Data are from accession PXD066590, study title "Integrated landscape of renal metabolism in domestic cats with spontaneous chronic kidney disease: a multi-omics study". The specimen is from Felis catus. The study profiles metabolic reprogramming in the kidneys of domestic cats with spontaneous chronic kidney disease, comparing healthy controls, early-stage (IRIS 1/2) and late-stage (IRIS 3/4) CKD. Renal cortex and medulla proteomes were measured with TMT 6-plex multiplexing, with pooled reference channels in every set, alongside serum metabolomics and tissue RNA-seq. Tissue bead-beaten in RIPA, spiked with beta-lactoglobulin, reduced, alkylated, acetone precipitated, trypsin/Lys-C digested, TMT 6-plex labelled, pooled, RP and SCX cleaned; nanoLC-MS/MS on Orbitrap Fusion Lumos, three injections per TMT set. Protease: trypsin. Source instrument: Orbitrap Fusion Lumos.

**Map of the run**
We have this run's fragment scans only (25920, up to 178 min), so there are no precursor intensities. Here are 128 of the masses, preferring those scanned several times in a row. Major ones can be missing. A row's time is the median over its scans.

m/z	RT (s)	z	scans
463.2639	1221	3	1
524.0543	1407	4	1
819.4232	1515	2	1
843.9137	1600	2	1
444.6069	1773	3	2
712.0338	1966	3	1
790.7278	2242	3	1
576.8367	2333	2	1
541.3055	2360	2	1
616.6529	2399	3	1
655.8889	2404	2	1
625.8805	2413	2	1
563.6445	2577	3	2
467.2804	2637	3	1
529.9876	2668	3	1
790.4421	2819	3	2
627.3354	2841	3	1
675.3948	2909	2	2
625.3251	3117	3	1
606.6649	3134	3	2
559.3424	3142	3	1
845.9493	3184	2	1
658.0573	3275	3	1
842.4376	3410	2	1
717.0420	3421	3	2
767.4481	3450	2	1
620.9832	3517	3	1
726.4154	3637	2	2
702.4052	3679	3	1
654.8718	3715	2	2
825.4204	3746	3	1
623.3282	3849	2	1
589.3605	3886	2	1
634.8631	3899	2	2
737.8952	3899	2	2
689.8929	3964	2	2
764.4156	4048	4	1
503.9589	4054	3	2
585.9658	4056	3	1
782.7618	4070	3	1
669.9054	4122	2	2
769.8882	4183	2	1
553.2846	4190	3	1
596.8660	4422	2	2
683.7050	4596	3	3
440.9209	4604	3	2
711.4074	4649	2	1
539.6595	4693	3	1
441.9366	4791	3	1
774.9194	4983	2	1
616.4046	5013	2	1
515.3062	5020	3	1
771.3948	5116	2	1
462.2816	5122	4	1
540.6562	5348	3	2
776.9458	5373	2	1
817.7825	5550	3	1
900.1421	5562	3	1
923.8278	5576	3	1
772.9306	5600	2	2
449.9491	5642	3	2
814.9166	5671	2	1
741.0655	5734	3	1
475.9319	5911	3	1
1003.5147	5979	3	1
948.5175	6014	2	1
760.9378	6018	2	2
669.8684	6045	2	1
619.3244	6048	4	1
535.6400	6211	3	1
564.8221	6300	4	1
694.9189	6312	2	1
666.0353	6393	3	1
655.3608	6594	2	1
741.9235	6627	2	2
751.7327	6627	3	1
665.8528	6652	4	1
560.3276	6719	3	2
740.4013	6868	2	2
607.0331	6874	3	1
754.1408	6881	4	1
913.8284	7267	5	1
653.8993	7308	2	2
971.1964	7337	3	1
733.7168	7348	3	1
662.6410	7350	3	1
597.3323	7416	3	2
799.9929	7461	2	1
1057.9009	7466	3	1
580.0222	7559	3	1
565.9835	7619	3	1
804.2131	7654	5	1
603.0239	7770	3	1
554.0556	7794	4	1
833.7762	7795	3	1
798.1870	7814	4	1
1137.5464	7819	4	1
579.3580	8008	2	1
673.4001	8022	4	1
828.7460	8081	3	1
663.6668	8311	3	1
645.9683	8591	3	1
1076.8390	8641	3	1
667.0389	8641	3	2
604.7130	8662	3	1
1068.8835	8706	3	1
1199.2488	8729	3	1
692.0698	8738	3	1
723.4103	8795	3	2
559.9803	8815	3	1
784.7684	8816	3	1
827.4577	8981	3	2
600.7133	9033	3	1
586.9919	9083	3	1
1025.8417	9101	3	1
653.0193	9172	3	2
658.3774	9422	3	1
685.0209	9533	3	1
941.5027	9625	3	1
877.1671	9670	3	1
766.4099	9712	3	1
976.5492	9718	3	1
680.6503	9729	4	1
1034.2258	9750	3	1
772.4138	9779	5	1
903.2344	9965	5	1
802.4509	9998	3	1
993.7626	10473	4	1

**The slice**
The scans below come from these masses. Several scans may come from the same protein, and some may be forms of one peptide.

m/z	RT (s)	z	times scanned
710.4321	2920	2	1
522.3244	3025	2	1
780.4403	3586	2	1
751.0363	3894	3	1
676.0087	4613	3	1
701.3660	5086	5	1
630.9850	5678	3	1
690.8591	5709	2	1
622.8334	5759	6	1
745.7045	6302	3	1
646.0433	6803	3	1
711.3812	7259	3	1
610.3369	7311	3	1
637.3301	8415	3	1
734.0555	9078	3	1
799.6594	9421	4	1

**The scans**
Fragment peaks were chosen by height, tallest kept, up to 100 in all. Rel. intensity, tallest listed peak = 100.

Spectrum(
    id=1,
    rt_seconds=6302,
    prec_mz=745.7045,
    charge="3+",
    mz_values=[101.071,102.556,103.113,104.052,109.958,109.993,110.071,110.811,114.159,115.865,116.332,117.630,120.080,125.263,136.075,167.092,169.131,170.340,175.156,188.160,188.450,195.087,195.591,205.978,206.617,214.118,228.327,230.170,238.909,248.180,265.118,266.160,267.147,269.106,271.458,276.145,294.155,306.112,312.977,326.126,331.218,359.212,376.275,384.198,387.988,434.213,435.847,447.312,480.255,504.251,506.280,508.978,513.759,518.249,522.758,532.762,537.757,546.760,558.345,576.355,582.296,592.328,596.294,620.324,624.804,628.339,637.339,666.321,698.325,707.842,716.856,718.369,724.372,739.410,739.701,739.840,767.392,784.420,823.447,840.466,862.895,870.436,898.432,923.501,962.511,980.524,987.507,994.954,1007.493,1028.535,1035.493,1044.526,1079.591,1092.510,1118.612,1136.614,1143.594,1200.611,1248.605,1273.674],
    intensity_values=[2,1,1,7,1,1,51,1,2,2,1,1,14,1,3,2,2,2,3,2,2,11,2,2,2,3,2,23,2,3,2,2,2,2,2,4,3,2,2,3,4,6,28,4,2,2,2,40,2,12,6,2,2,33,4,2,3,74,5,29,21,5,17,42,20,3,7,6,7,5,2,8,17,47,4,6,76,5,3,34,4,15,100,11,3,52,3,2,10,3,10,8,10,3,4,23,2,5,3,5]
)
Leading candidate: (tmt)-EFNFMHGVGM(ox)TYEAK(tmt)
Estimated probability: 99%
Could also be: none
Source protein: Trans-1,2-dihydrobenzene-1,2-diol dehydrogenase (BAX, A0ABI7Y8B6)
Fragment ions:
mz,ion
104.052,imm(M)
110.071,imm(H)
120.080,imm(F)
136.075,imm(Y)
167.092,int. HG-CO
195.087,int. HG
214.118,int. GVG
230.170,whole tag
265.118,int. TY
269.106,int. MH
294.155,int. HGV
306.112,int. GM(ox)T
326.126,int. MHG
331.218,a(1)
359.212,b(1)
376.275,y(1)
447.312,y(2)
506.280,b(2)
513.759,y(7)-H2O++
518.249,b(6)++
537.757,b(7)-H2O++
546.760,b(7)++
558.345,y(3)-H2O
576.355,y(3)
592.328,a(3)
596.294,b(8)++
620.324,b(3)
624.804,b(9)++
698.325,b(10)++
724.372,prec-CH4SO+++
739.701,prec-H2O+++
739.840,b(11)-H2O++
767.392,b(4)
840.466,y(5)
870.436,a(5)
898.432,b(5)
923.501,y(6)-CH4SO
980.524,y(7)-CH4SO
987.507,y(6)
1007.493,a(6)
1035.493,b(6)
1044.526,y(7)
1079.591,y(8)-CH4SO
1092.510,b(7)
1136.614,y(9)-CH4SO
1143.594,y(8)
1200.611,y(9)
1248.605,b(9)
1273.674,y(10)-CH4SO

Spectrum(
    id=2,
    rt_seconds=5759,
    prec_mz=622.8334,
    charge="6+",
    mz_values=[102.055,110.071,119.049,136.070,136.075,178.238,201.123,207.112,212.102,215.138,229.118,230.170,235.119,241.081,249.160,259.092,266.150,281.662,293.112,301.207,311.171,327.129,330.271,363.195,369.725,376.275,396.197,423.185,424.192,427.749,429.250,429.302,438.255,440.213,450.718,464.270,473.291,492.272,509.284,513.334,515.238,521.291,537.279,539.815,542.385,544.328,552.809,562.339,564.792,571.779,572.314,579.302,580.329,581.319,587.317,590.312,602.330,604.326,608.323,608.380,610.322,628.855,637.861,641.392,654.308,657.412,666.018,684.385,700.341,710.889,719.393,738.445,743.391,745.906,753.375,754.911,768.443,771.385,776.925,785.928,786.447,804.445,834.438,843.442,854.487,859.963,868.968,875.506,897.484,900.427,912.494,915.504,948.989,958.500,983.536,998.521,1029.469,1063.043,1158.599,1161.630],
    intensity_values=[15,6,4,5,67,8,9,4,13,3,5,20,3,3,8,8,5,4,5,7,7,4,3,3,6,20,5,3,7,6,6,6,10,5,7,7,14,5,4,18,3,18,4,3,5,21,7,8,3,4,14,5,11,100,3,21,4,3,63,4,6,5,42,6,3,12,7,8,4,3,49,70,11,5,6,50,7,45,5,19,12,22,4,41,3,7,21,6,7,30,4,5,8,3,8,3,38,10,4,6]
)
Leading candidate: (tmt)-AYGSYEELAK(tmt)DPNVEVAYIGTQHPQHK(tmt)
Estimated probability: 99%
Could also be: none
Source protein: Trans-1,2-dihydrobenzene-1,2-diol dehydrogenase (BAX, A0ABI7Y8B6)
Fragment ions:
mz,ion
102.055,imm(E)
110.071,imm(H)
136.075,imm(Y)
201.123,int. VE-CO
212.102,int. PN
229.118,int. VE
230.170,whole tag
235.119,int. HP
241.081,int. EE-H2O
259.092,int. EE
293.112,int. YE
301.207,b(1)
311.171,int. PNV
327.129,int. DPN
369.725,y(4)++
376.275,y(1)
424.192,int. GTQH
429.302,int. AK(tmt)
438.255,y(5)++
440.213,int. PNVE
464.270,b(2)
473.291,int. K(tmt)D
513.334,y(2)
521.291,b(3)
542.385,int. LAK(tmt)
544.328,int. AK(tmt)D
552.809,y(7)++
572.314,y(8)-H2O++
580.329,a(4)
581.319,y(8)++
590.312,b(4)-H2O
608.323,b(4)
610.322,int. PNVEVA
628.855,y(9)-H2O++
637.861,y(9)++
641.392,y(3)
657.412,int. LAK(tmt)D
684.385,int. K(tmt)DPN
719.393,y(10)++
738.445,y(4)
743.391,a(5)
745.906,y(11)-H2O++
753.375,b(5)-H2O
754.911,y(11)++
771.385,b(5)
776.925,b(10)-H2O++
785.928,b(10)++
804.445,y(12)++
834.438,b(11)-H2O++
843.442,b(11)++
859.963,y(13)-H2O++
868.968,y(13)++
875.506,y(5)
900.427,b(6)
948.989,b(13)++
998.521,b(14)++
1029.469,b(7)
1063.043,b(15)++
1161.630,y(8)

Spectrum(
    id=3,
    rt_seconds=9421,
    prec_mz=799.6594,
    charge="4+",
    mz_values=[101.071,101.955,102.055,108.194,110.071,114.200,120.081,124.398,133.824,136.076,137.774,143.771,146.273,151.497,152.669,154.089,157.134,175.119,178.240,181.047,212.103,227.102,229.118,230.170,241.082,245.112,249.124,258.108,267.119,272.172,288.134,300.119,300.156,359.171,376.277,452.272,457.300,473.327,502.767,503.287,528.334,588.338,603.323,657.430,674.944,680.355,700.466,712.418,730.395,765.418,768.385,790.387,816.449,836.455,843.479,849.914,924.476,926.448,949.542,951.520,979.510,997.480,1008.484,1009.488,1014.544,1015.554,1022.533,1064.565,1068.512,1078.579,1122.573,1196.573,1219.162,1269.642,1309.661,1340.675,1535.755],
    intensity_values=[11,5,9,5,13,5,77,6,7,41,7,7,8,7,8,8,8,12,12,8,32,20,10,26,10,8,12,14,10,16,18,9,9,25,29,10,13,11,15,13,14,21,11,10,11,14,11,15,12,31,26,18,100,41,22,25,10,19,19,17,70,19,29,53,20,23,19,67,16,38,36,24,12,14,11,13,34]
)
Leading candidate: (tmt)-VQMLDYVIGTFYPEIQAAHADNSVQR with an M+1 precursor
Estimated probability: 99%
Could also be: none
Source protein: Selenoprotein O (SELENOO, A0ABI7ZX50)
Fragment ions:
mz,ion
101.071,imm(Q)
102.055,imm(E)
110.071,imm(H)
120.081,imm(F)
136.076,imm(Y)
175.119,y(1)
230.170,whole tag
457.300,b(2)
588.338,b(3)
603.323,y(5)
768.385,y(14)++
816.449,b(5)
849.914,y(15)++
926.448,y(8)
951.520,a(6)
979.510,b(6)
997.480,y(9)
1068.512,y(10)
1078.579,b(7)
1196.573,y(11)
1309.661,y(12)
1535.755,y(14)

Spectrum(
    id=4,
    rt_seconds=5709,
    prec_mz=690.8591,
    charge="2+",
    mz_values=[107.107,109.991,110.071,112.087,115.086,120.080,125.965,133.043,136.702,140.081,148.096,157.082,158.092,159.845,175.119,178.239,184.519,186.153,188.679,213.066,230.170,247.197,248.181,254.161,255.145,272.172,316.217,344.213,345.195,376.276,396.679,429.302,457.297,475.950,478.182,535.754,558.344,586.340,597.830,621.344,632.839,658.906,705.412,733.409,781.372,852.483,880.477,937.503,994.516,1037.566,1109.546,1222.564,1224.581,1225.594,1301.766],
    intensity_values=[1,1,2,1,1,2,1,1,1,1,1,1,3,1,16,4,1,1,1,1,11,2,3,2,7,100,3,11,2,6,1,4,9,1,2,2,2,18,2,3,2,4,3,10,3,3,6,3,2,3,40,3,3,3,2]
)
Leading candidate: (tmt)-NIEFFGGDPR
Estimated probability: 99%
Could also be: none
Source protein: Carboxylesterase 5A (CES5A, Q8I034)
Fragment ions:
mz,ion
112.087,imm(R-NH3)
120.080,imm(F)
158.092,y(1)-NH3
175.119,y(1)
230.170,whole tag
254.161,y(2)-H2O
255.145,y(2)-NH3
272.172,y(2)
316.217,a(1)
344.213,b(1)
429.302,a(2)
457.297,b(2)
558.344,a(3)
586.340,b(3)
705.412,a(4)
733.409,b(4)
852.483,a(5)
880.477,b(5)
937.503,b(6)
994.516,b(7)
1109.546,b(8)

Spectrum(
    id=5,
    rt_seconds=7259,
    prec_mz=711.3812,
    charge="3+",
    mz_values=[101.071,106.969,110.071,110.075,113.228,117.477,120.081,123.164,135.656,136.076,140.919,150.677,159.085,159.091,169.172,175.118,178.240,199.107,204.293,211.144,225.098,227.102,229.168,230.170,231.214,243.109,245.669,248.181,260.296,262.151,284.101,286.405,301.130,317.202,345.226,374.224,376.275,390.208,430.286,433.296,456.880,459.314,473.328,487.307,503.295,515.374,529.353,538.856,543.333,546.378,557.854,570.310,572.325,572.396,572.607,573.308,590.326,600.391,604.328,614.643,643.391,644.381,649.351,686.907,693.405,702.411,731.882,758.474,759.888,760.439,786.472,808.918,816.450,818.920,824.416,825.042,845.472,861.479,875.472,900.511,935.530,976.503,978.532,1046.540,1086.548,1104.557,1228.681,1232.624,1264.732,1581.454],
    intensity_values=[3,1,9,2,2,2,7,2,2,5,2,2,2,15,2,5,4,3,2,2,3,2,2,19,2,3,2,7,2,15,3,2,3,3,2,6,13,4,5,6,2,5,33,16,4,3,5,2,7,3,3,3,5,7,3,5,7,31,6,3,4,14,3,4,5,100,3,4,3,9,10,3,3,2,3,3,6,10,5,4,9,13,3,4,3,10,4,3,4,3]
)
Leading candidate: (tmt)-GSLLWNQQDGTLSLSQR
Estimated probability: 98%
Could also be: none
Source protein: ER membrane protein complex subunit 10 (EMC10, A0ABI8ALA6)
Fragment ions:
mz,ion
101.071,imm(Q)
159.091,imm(W)
175.118,y(1)
230.170,whole tag
374.224,b(2)
390.208,y(3)
459.314,a(3)
487.307,b(3)
503.295,y(4)
572.396,a(4)
590.326,y(5)
600.391,b(4)
758.474,a(5)
786.472,b(5)
861.479,y(8)
900.511,b(6)
976.503,y(9)
1086.548,y(10)-H2O
1104.557,y(10)
1232.624,y(11)

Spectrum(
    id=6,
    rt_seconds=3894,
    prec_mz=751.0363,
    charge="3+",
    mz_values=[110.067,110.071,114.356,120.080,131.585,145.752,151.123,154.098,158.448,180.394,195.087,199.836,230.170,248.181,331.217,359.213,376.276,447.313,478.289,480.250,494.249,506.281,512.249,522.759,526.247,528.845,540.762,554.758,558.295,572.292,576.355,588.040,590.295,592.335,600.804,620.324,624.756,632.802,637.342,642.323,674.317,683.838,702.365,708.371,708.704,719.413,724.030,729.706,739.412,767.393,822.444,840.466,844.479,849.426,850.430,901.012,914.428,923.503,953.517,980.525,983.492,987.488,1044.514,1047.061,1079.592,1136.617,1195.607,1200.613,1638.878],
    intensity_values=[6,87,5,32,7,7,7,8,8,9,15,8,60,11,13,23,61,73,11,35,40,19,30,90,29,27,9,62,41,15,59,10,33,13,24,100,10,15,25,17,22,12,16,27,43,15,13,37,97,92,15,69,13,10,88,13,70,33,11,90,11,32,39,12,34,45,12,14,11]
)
Compared with scan 1, the neutral mass is about 16.00 Da heavier. Shared peaks include that scan's b(3), b(4), y(1), y(2), y(3), y(5), y(7) and y(9). Shifted by that mass, divided by the ion's charge: scan 1's b(5) to 914.428, b(6)++ to 526.247, b(7)++ to 554.758, b(9)++ to 632.802.
Leading candidate: (tmt)-EFNFM(ox)HGVGM(ox)TYEAK(tmt)
Estimated probability: 99%
Could also be: none
Source protein: Trans-1,2-dihydrobenzene-1,2-diol dehydrogenase (BAX, A0ABI7Y8B6)
Fragment ions:
mz,ion
110.071,imm(H)
120.080,imm(F)
195.087,int. HG
230.170,whole tag
331.217,a(1)
359.213,b(1)
376.276,y(1)
447.313,y(2)
478.289,a(2)
494.249,y(6)++
506.281,b(2)
526.247,b(6)++
554.758,b(7)++
576.355,y(3)
600.804,y(9)++
620.324,b(3)
632.802,b(9)++
729.706,prec-CH4SO+++
739.412,y(4)
767.393,b(4)
840.466,y(5)
850.430,b(5)-CH4SO
914.428,b(5)
923.503,y(6)-CH4SO
980.525,y(7)-CH4SO
987.488,b(6)-CH4SO
1044.514,y(7)
1079.592,y(8)-CH4SO
1136.617,y(9)-CH4SO
1200.613,y(9)

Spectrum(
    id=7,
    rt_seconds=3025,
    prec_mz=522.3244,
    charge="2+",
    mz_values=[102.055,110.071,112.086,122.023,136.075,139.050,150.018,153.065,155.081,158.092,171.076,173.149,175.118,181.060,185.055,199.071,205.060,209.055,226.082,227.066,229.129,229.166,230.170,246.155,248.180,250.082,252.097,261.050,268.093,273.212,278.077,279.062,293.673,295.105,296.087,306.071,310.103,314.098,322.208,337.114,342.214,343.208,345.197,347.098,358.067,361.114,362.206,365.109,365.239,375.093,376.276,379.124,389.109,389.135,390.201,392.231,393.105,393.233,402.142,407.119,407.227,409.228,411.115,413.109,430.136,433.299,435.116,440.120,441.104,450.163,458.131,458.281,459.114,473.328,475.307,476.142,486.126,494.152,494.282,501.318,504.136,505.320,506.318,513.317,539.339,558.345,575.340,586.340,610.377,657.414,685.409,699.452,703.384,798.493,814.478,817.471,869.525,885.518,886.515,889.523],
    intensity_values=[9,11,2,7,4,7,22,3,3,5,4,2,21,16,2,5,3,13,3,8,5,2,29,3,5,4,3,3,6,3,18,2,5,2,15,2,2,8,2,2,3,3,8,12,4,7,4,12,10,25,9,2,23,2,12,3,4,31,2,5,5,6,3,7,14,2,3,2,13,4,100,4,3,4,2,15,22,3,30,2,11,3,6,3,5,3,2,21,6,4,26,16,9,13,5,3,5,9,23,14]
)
Leading candidate: (tmt)-DLQVLAR
Estimated probability: 95%
Could also be: none
Source protein: Carboxylesterase 5A (CES5A, Q8I034)
Fragment ions:
mz,ion
112.086,imm(R-NH3)
158.092,y(1)-NH3
175.118,y(1)
229.129,y(2)-NH3
230.170,whole tag
246.155,y(2)
342.214,y(3)-NH3
345.197,b(1)
458.281,b(2)
513.317,prec-H2O++
558.345,a(3)
586.340,b(3)
657.414,a(4)
685.409,b(4)
699.452,y(6)
798.493,b(5)
869.525,b(6)

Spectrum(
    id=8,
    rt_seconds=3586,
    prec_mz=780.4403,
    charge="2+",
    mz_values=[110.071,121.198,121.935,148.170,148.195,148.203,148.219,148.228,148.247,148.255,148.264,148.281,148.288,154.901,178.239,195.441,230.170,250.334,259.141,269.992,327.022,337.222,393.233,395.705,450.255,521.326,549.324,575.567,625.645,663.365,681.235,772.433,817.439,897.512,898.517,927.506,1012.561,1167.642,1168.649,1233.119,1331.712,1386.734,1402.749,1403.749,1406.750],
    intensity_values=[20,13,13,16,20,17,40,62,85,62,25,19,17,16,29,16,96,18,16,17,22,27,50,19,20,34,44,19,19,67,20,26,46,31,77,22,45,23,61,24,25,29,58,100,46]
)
Leading candidate: (tmt)-YGVNPGPIVGTTR
Estimated probability: 90%
Could also be: none
Source protein: Thymopoietin (TMPO, A0ABI7Z763)
Fragment ions:
mz,ion
230.170,whole tag
259.141,y(2)-NH3
393.233,b(1)
450.255,b(2)
521.326,a(3)
549.324,b(3)
663.365,b(4)
817.439,b(6)
897.512,y(9)
1167.642,y(12)

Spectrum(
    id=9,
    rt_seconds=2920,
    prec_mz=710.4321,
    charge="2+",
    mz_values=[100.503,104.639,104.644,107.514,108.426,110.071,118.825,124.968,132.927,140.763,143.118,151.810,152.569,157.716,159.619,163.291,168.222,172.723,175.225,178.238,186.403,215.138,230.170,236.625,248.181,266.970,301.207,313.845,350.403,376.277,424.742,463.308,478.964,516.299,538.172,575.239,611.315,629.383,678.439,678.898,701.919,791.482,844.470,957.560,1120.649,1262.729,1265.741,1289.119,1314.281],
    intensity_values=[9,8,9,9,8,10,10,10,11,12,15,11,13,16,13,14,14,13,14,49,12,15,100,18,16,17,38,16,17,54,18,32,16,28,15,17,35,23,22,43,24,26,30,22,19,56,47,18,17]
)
Leading candidate: (tmt)-ANTLSQLSK(tmt)
Estimated probability: 99%
Could also be: none
Source protein: IQ motif containing GTPase activating protein 2 (IQGAP2, A0ABI7Z515)
Fragment ions:
mz,ion
230.170,whole tag
301.207,b(1)
376.277,y(1)
463.308,y(2)
516.299,b(3)
629.383,b(4)
701.919,prec-NH3++
791.482,y(5)
844.470,b(6)
957.560,b(7)

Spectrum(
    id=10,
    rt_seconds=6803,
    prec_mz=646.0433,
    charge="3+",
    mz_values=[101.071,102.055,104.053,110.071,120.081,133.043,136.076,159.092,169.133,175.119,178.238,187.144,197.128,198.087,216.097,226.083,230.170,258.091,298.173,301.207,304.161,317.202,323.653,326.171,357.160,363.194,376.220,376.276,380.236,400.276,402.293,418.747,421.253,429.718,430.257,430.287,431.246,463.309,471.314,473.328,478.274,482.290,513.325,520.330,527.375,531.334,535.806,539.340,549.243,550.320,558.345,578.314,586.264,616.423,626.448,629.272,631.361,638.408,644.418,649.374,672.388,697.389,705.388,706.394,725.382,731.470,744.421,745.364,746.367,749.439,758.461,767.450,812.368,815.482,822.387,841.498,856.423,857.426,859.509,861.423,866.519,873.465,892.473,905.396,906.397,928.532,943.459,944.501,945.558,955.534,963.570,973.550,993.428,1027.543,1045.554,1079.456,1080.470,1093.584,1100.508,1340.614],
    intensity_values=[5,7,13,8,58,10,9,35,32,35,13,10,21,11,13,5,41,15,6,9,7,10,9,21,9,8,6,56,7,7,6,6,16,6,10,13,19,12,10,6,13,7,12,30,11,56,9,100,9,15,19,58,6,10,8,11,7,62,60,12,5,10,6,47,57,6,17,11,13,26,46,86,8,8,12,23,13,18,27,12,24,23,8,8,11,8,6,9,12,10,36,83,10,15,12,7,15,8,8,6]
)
Leading candidate: (tmt)-SLTINTNPVEVYK(tmt)
Estimated probability: 99%
Could also be: none
Source protein: IQ motif containing GTPase activating protein 2 (IQGAP2, A0ABI7Z515)
Fragment ions:
mz,ion
102.055,imm(E)
136.076,imm(Y)
169.133,int. PV-CO
197.128,int. PV
198.087,int. NT-H2O
216.097,int. NT
230.170,whole tag
317.202,b(1)
326.171,int. PVE
376.276,y(1)
402.293,a(2)
430.287,b(2)
482.290,y(6)++
513.325,b(3)-H2O
531.334,b(3)
539.340,y(2)
616.423,a(4)
638.408,y(3)
644.418,b(4)
749.439,y(4)-H2O
758.461,b(5)
767.450,y(4)
841.498,b(6)-H2O
859.509,b(6)
866.519,y(5)
945.558,y(6)-H2O
955.534,b(7)-H2O
963.570,y(6)
973.550,b(7)

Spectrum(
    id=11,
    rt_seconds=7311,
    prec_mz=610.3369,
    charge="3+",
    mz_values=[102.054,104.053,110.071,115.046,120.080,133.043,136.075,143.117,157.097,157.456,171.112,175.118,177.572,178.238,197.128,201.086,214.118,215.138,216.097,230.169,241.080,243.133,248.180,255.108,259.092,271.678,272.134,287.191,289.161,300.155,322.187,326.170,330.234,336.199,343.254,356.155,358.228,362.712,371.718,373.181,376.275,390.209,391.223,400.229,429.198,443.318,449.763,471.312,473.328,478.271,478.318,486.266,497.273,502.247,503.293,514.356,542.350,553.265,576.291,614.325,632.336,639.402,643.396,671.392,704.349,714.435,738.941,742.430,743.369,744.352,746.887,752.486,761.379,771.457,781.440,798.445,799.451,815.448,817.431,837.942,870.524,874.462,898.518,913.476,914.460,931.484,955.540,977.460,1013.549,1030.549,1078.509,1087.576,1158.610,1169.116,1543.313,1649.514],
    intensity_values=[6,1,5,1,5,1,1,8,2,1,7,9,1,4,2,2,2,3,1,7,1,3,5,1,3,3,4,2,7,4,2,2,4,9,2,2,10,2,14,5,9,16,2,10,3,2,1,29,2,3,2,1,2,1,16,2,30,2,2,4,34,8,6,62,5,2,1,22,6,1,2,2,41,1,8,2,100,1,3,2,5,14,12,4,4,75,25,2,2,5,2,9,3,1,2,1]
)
Leading candidate: (tmt)-GALAEAGVGLEEITNR
Estimated probability: 99%
Could also be: none
Source protein: Triokinase/FMN cyclase (TKFC, A0ABI8ABE6)
Fragment ions:
mz,ion
102.054,imm(E)
143.117,int. GL-CO
157.097,int. GV
171.112,int. GL
175.118,y(1)
197.128,int. IT-H2O
201.086,int. AE
214.118,int. GVG
215.138,int. IT
216.097,int. TN
230.169,whole tag
241.080,int. EE-H2O
243.133,int. LE
259.092,int. EE
272.134,y(2)-NH3
287.191,b(1)
289.161,y(2)
300.155,int. GLE
330.234,a(2)
358.228,b(2)
373.181,y(3)-NH3
390.209,y(3)
429.198,int. GLEE
443.318,a(3)
471.312,b(3)
486.266,y(4)-NH3
503.293,y(4)
514.356,a(4)
542.350,b(4)
614.325,y(5)-H2O
632.336,y(5)
643.396,a(5)
671.392,b(5)
714.435,a(6)
742.430,b(6)
743.369,y(6)-H2O
744.352,y(6)-NH3
761.379,y(6)
771.457,a(7)
781.440,b(7)-H2O
799.451,b(7)
870.524,a(8)
874.462,y(7)
898.518,b(8)
913.476,y(8)-H2O
914.460,y(8)-NH3
931.484,y(8)
955.540,b(9)
1030.549,y(9)
1087.576,y(10)
1158.610,y(11)

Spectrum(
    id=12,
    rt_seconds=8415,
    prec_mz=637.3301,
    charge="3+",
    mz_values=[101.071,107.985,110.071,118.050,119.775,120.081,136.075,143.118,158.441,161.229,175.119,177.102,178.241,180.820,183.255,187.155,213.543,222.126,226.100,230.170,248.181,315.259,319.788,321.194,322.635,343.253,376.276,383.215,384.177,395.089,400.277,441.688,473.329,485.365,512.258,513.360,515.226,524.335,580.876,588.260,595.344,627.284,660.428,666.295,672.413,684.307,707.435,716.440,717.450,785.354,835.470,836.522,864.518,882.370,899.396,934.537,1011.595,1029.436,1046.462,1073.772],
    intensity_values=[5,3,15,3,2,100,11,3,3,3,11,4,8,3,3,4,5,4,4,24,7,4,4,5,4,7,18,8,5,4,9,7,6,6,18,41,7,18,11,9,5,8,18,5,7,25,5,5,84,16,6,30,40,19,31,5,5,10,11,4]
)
Leading candidate: (tmt)-LGIFGFFNTGDEHAR
Estimated probability: 99%
Could also be: none
Source protein: a variant or close relative of Carboxylesterase 5A (CES5A, Q8I034)
Fragment ions:
mz,ion
110.071,imm(H)
120.081,imm(F)
175.119,y(1)
230.170,whole tag
315.259,a(1)
343.253,b(1)
383.215,y(3)
384.177,y(7)-H2O++
400.277,b(2)
441.688,y(8)-NH3++
485.365,a(3)
512.258,y(4)
513.360,b(3)
515.226,y(9)-NH3++
588.260,y(10)-H2O++
627.284,y(5)
660.428,b(4)
666.295,y(6)-H2O
684.307,y(6)
717.450,b(5)
785.354,y(7)
836.522,a(6)
864.518,b(6)
882.370,y(8)-NH3
899.396,y(8)
1011.595,b(7)
1029.436,y(9)-NH3
1046.462,y(9)

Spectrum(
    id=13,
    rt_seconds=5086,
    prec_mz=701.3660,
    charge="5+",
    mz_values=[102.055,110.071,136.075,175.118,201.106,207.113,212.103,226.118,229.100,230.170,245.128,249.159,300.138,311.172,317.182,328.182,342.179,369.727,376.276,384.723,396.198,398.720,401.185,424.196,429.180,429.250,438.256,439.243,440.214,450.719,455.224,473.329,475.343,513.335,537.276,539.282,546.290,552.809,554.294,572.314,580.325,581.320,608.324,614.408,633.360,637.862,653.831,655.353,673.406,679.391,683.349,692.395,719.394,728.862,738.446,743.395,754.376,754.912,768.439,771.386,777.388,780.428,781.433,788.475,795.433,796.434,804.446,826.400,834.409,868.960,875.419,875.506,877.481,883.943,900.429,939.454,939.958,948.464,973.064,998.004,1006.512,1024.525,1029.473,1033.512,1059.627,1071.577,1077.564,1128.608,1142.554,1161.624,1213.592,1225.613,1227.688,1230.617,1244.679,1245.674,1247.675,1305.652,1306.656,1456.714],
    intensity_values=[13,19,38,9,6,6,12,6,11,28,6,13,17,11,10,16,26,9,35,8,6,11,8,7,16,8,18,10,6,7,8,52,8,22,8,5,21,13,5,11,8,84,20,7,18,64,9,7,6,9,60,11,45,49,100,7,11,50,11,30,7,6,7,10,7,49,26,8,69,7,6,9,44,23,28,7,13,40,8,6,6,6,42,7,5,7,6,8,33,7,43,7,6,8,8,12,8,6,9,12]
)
Relative to scan 2, the neutral mass is about 229.16 Da lighter. Shared peaks include that scan's y(7)++, y(8), y(8)++, y(9)++, y(10)++, y(11)++, y(12)++ and y(13)++. Shifted by that mass, divided by the ion's charge: scan 2's b(11)++ to 728.862, b(13)++ to 834.409, b(14)++ to 883.943, b(15)++ to 948.464.
Leading candidate: AYGSYEELAK(tmt)DPNVEVAYIGTQHPQHK(tmt)
Estimated probability: 99%
Could also be: none
Source protein: Trans-1,2-dihydrobenzene-1,2-diol dehydrogenase (BAX, A0ABI7Y8B6)
Fragment ions:
mz,ion
102.055,imm(E)
110.071,imm(H)
136.075,imm(Y)
207.113,a(2)
212.103,int. PN
226.118,int. PQ
230.170,whole tag
311.172,int. PNV
369.727,y(4)++
376.276,y(1)
424.196,int. GTQH
438.256,y(5)++
440.214,int. PNVE
513.335,y(2)
539.282,int. PNVEV
552.809,y(7)++
572.314,y(8)-H2O++
581.320,y(8)++
637.862,y(9)++
719.394,y(10)++
728.862,b(11)++
738.446,y(4)
754.912,y(11)++
777.388,b(12)++
804.446,y(12)++
834.409,b(13)++
868.960,y(13)++
875.506,y(5)
883.943,b(14)++
939.454,b(15)-H2O++
939.958,b(15)-NH3++
948.464,b(15)++
998.004,b(16)++
1033.512,b(17)++
1161.624,y(8)
1305.652,b(22)-H2O++
1456.714,b(11)

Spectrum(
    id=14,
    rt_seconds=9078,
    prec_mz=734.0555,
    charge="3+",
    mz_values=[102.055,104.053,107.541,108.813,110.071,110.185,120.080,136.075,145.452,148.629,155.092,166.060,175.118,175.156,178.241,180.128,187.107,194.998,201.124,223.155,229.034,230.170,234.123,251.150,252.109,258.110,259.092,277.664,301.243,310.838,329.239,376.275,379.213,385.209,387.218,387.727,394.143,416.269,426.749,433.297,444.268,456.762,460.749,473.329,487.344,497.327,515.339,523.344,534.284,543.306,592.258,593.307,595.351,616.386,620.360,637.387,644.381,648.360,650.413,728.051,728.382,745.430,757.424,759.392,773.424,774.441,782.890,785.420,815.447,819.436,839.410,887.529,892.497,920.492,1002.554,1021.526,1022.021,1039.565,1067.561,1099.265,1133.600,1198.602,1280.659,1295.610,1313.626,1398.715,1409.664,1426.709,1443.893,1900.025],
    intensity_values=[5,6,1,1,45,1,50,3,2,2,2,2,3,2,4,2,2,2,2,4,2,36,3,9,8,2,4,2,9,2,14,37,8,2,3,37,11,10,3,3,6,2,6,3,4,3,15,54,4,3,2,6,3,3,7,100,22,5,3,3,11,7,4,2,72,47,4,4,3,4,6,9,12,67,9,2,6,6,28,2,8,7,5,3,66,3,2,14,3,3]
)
Leading candidate: (tmt)-VSVEEFFMDLHNFK(tmt)
Estimated probability: 99%
Could also be: none
Source protein: Diaphanous related formin 1 (DIAPH1, A0ABI8AE15)
Fragment ions:
mz,ion
102.055,imm(E)
104.053,imm(M)
110.071,imm(H)
120.080,imm(F)
180.128,y(1)-NH3++
187.107,int. SV
223.155,int. LH-CO
230.170,whole tag
251.150,int. LH
252.109,int. HN
259.092,int. EE
301.243,a(1)
329.239,b(1)
376.275,y(1)
379.213,y(4)-NH3++
387.727,y(4)++
394.143,int. FMD
416.269,b(2)
444.268,y(5)++
487.344,a(3)
497.327,b(3)-H2O
515.339,b(3)
523.344,y(2)
616.386,a(4)
620.360,y(3)-NH3
637.387,y(3)
644.381,b(4)
728.051,prec-H2O+++
728.382,prec-NH3+++
745.430,a(5)
757.424,y(4)-NH3
773.424,b(5)
774.441,y(4)
839.410,b(12)++
887.529,y(5)
892.497,a(6)
920.492,b(6)
1002.554,y(6)
1039.565,a(7)
1067.561,b(7)
1133.600,y(7)
1198.602,b(8)
1280.659,y(8)
1295.610,b(9)-H2O
1313.626,b(9)
1398.715,a(10)
1426.709,b(10)

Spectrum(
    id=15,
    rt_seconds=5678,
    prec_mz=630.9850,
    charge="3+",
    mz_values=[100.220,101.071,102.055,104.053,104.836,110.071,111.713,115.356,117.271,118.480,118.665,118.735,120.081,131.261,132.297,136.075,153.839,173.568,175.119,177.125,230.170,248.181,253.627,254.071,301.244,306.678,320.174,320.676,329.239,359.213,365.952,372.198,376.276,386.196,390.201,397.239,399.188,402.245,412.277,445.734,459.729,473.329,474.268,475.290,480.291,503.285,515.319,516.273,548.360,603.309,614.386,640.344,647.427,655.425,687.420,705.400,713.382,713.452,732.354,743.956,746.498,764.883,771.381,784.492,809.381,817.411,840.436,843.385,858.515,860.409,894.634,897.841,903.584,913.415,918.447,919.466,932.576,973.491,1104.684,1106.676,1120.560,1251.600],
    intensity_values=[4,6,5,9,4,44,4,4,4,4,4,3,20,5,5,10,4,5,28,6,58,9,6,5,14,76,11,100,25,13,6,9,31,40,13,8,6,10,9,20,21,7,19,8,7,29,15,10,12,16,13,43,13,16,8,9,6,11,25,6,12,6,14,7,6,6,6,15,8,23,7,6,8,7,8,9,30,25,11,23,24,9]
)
Leading candidate: (tmt)-C(cam)LHMFLQEEAIDR
Estimated probability: 99%
Could also be: none
Source protein: PX domain-containing protein (SNX12, A0ABI7WV40)
Fragment ions:
mz,ion
101.071,imm(Q)
102.055,imm(E)
104.053,imm(M)
110.071,imm(H)
120.081,imm(F)
175.119,y(1)
230.170,whole tag
320.676,b(3)++
386.196,b(4)++
390.201,b(1)
459.729,b(5)++
474.268,y(4)
475.290,a(2)
503.285,b(2)
516.273,b(6)++
603.309,y(5)
640.344,b(3)
732.354,y(6)
771.381,b(4)
843.385,y(7)-NH3
860.409,y(7)
918.447,b(5)
973.491,y(8)
1120.560,y(9)
1251.600,y(10)

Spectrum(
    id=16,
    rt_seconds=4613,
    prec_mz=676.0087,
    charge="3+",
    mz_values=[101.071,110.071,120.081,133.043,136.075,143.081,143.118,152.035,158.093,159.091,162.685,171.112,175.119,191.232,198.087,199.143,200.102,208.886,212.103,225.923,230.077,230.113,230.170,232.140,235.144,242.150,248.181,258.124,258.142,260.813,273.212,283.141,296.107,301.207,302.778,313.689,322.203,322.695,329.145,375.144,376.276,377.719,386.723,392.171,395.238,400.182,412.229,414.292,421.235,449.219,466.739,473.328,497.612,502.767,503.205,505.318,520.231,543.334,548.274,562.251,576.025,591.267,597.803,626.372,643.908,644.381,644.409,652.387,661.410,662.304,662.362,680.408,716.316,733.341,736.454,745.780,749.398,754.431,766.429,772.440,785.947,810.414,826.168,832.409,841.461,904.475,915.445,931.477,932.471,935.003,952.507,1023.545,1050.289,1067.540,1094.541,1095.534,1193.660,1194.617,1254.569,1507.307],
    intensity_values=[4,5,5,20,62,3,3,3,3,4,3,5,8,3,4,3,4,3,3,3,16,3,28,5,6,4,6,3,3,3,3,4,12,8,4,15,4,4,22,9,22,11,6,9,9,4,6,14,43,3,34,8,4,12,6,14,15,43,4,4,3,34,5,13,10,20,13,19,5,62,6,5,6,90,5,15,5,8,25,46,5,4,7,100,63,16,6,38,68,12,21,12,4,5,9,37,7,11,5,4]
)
Leading candidate: (tmt)-AIETQC(cam)YVVAAAQC(cam)GR
Estimated probability: 99%
Could also be: none
Source protein: CN hydrolase domain-containing protein (NIT1, A0ABI7YBL3)
Fragment ions:
mz,ion
101.071,imm(Q)
133.043,imm(C(cam))
136.075,imm(Y)
143.081,int. AA
143.118,int. VA-CO
158.093,y(1)-NH3
171.112,int. VA
175.119,y(1)
199.143,int. VV
200.102,int. AQ
212.103,int. TQ-H2O
230.113,int. TQ
230.170,whole tag
232.140,y(2)
242.150,int. VAA
273.212,a(1)
301.207,b(1)
375.144,y(3)-NH3
392.171,y(3)
414.292,b(2)
503.205,y(4)-NH3
520.231,y(4)
543.334,b(3)
591.267,y(5)
626.372,b(4)-H2O
644.381,b(4)
662.304,y(6)
716.316,y(7)-NH3
733.341,y(7)
754.431,b(5)-H2O
772.440,b(5)
832.409,y(8)
904.475,a(6)
915.445,b(6)-NH3
931.477,y(9)
932.471,b(6)
1067.540,a(7)
1094.541,y(10)
1095.534,b(7)
1254.569,y(11)

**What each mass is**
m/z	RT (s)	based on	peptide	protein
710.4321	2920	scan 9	(tmt)-ANTLSQLSK(tmt)	IQGAP2
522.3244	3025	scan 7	(tmt)-DLQVLAR	CES5A
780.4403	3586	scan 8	(tmt)-YGVNPGPIVGTTR	TMPO
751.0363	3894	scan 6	(tmt)-EFNFM(ox)HGVGM(ox)TYEAK(tmt)	BAX
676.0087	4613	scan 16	(tmt)-AIETQC(cam)YVVAAAQC(cam)GR	NIT1
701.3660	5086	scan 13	AYGSYEELAK(tmt)DPNVEVAYIGTQHPQHK(tmt)	BAX
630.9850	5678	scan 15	(tmt)-C(cam)LHMFLQEEAIDR	SNX12
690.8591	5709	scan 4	(tmt)-NIEFFGGDPR	CES5A
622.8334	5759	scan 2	(tmt)-AYGSYEELAK(tmt)DPNVEVAYIGTQHPQHK(tmt)	BAX
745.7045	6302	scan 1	(tmt)-EFNFMHGVGM(ox)TYEAK(tmt)	BAX
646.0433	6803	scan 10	(tmt)-SLTINTNPVEVYK(tmt)	IQGAP2
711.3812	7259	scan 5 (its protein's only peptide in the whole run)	(tmt)-GSLLWNQQDGTLSLSQR	EMC10 (rests on one peptide)
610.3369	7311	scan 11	(tmt)-GALAEAGVGLEEITNR	TKFC
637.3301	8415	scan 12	(tmt)-LGIFGFFNTGDEHAR	a variant or close relative of CES5A
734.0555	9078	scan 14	(tmt)-VSVEEFFMDLHNFK(tmt)	DIAPH1
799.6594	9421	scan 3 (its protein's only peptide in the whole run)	(tmt)-VQMLDYVIGTFYPEIQAAHADNSVQR with an M+1 precursor	SELENOO (rests on one peptide)

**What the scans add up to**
- Scans 1, 2, 6 and 13: 2 peptides of Trans-1,2-dihydrobenzene-1,2-diol dehydrogenase (BAX, A0ABI7Y8B6). These scans cover residues 54-80 and 277-291 of its 335 residues.
- Scans 4, 7 and 12: 3 peptides of Carboxylesterase 5A (CES5A, Q8I034) or of its close relatives.
- Scans 9 and 10: 2 peptides of IQ motif containing GTPase activating protein 2 (IQGAP2, A0ABI7Z515). These scans cover residues 1045-1057 and 1315-1323 of its 1623 residues.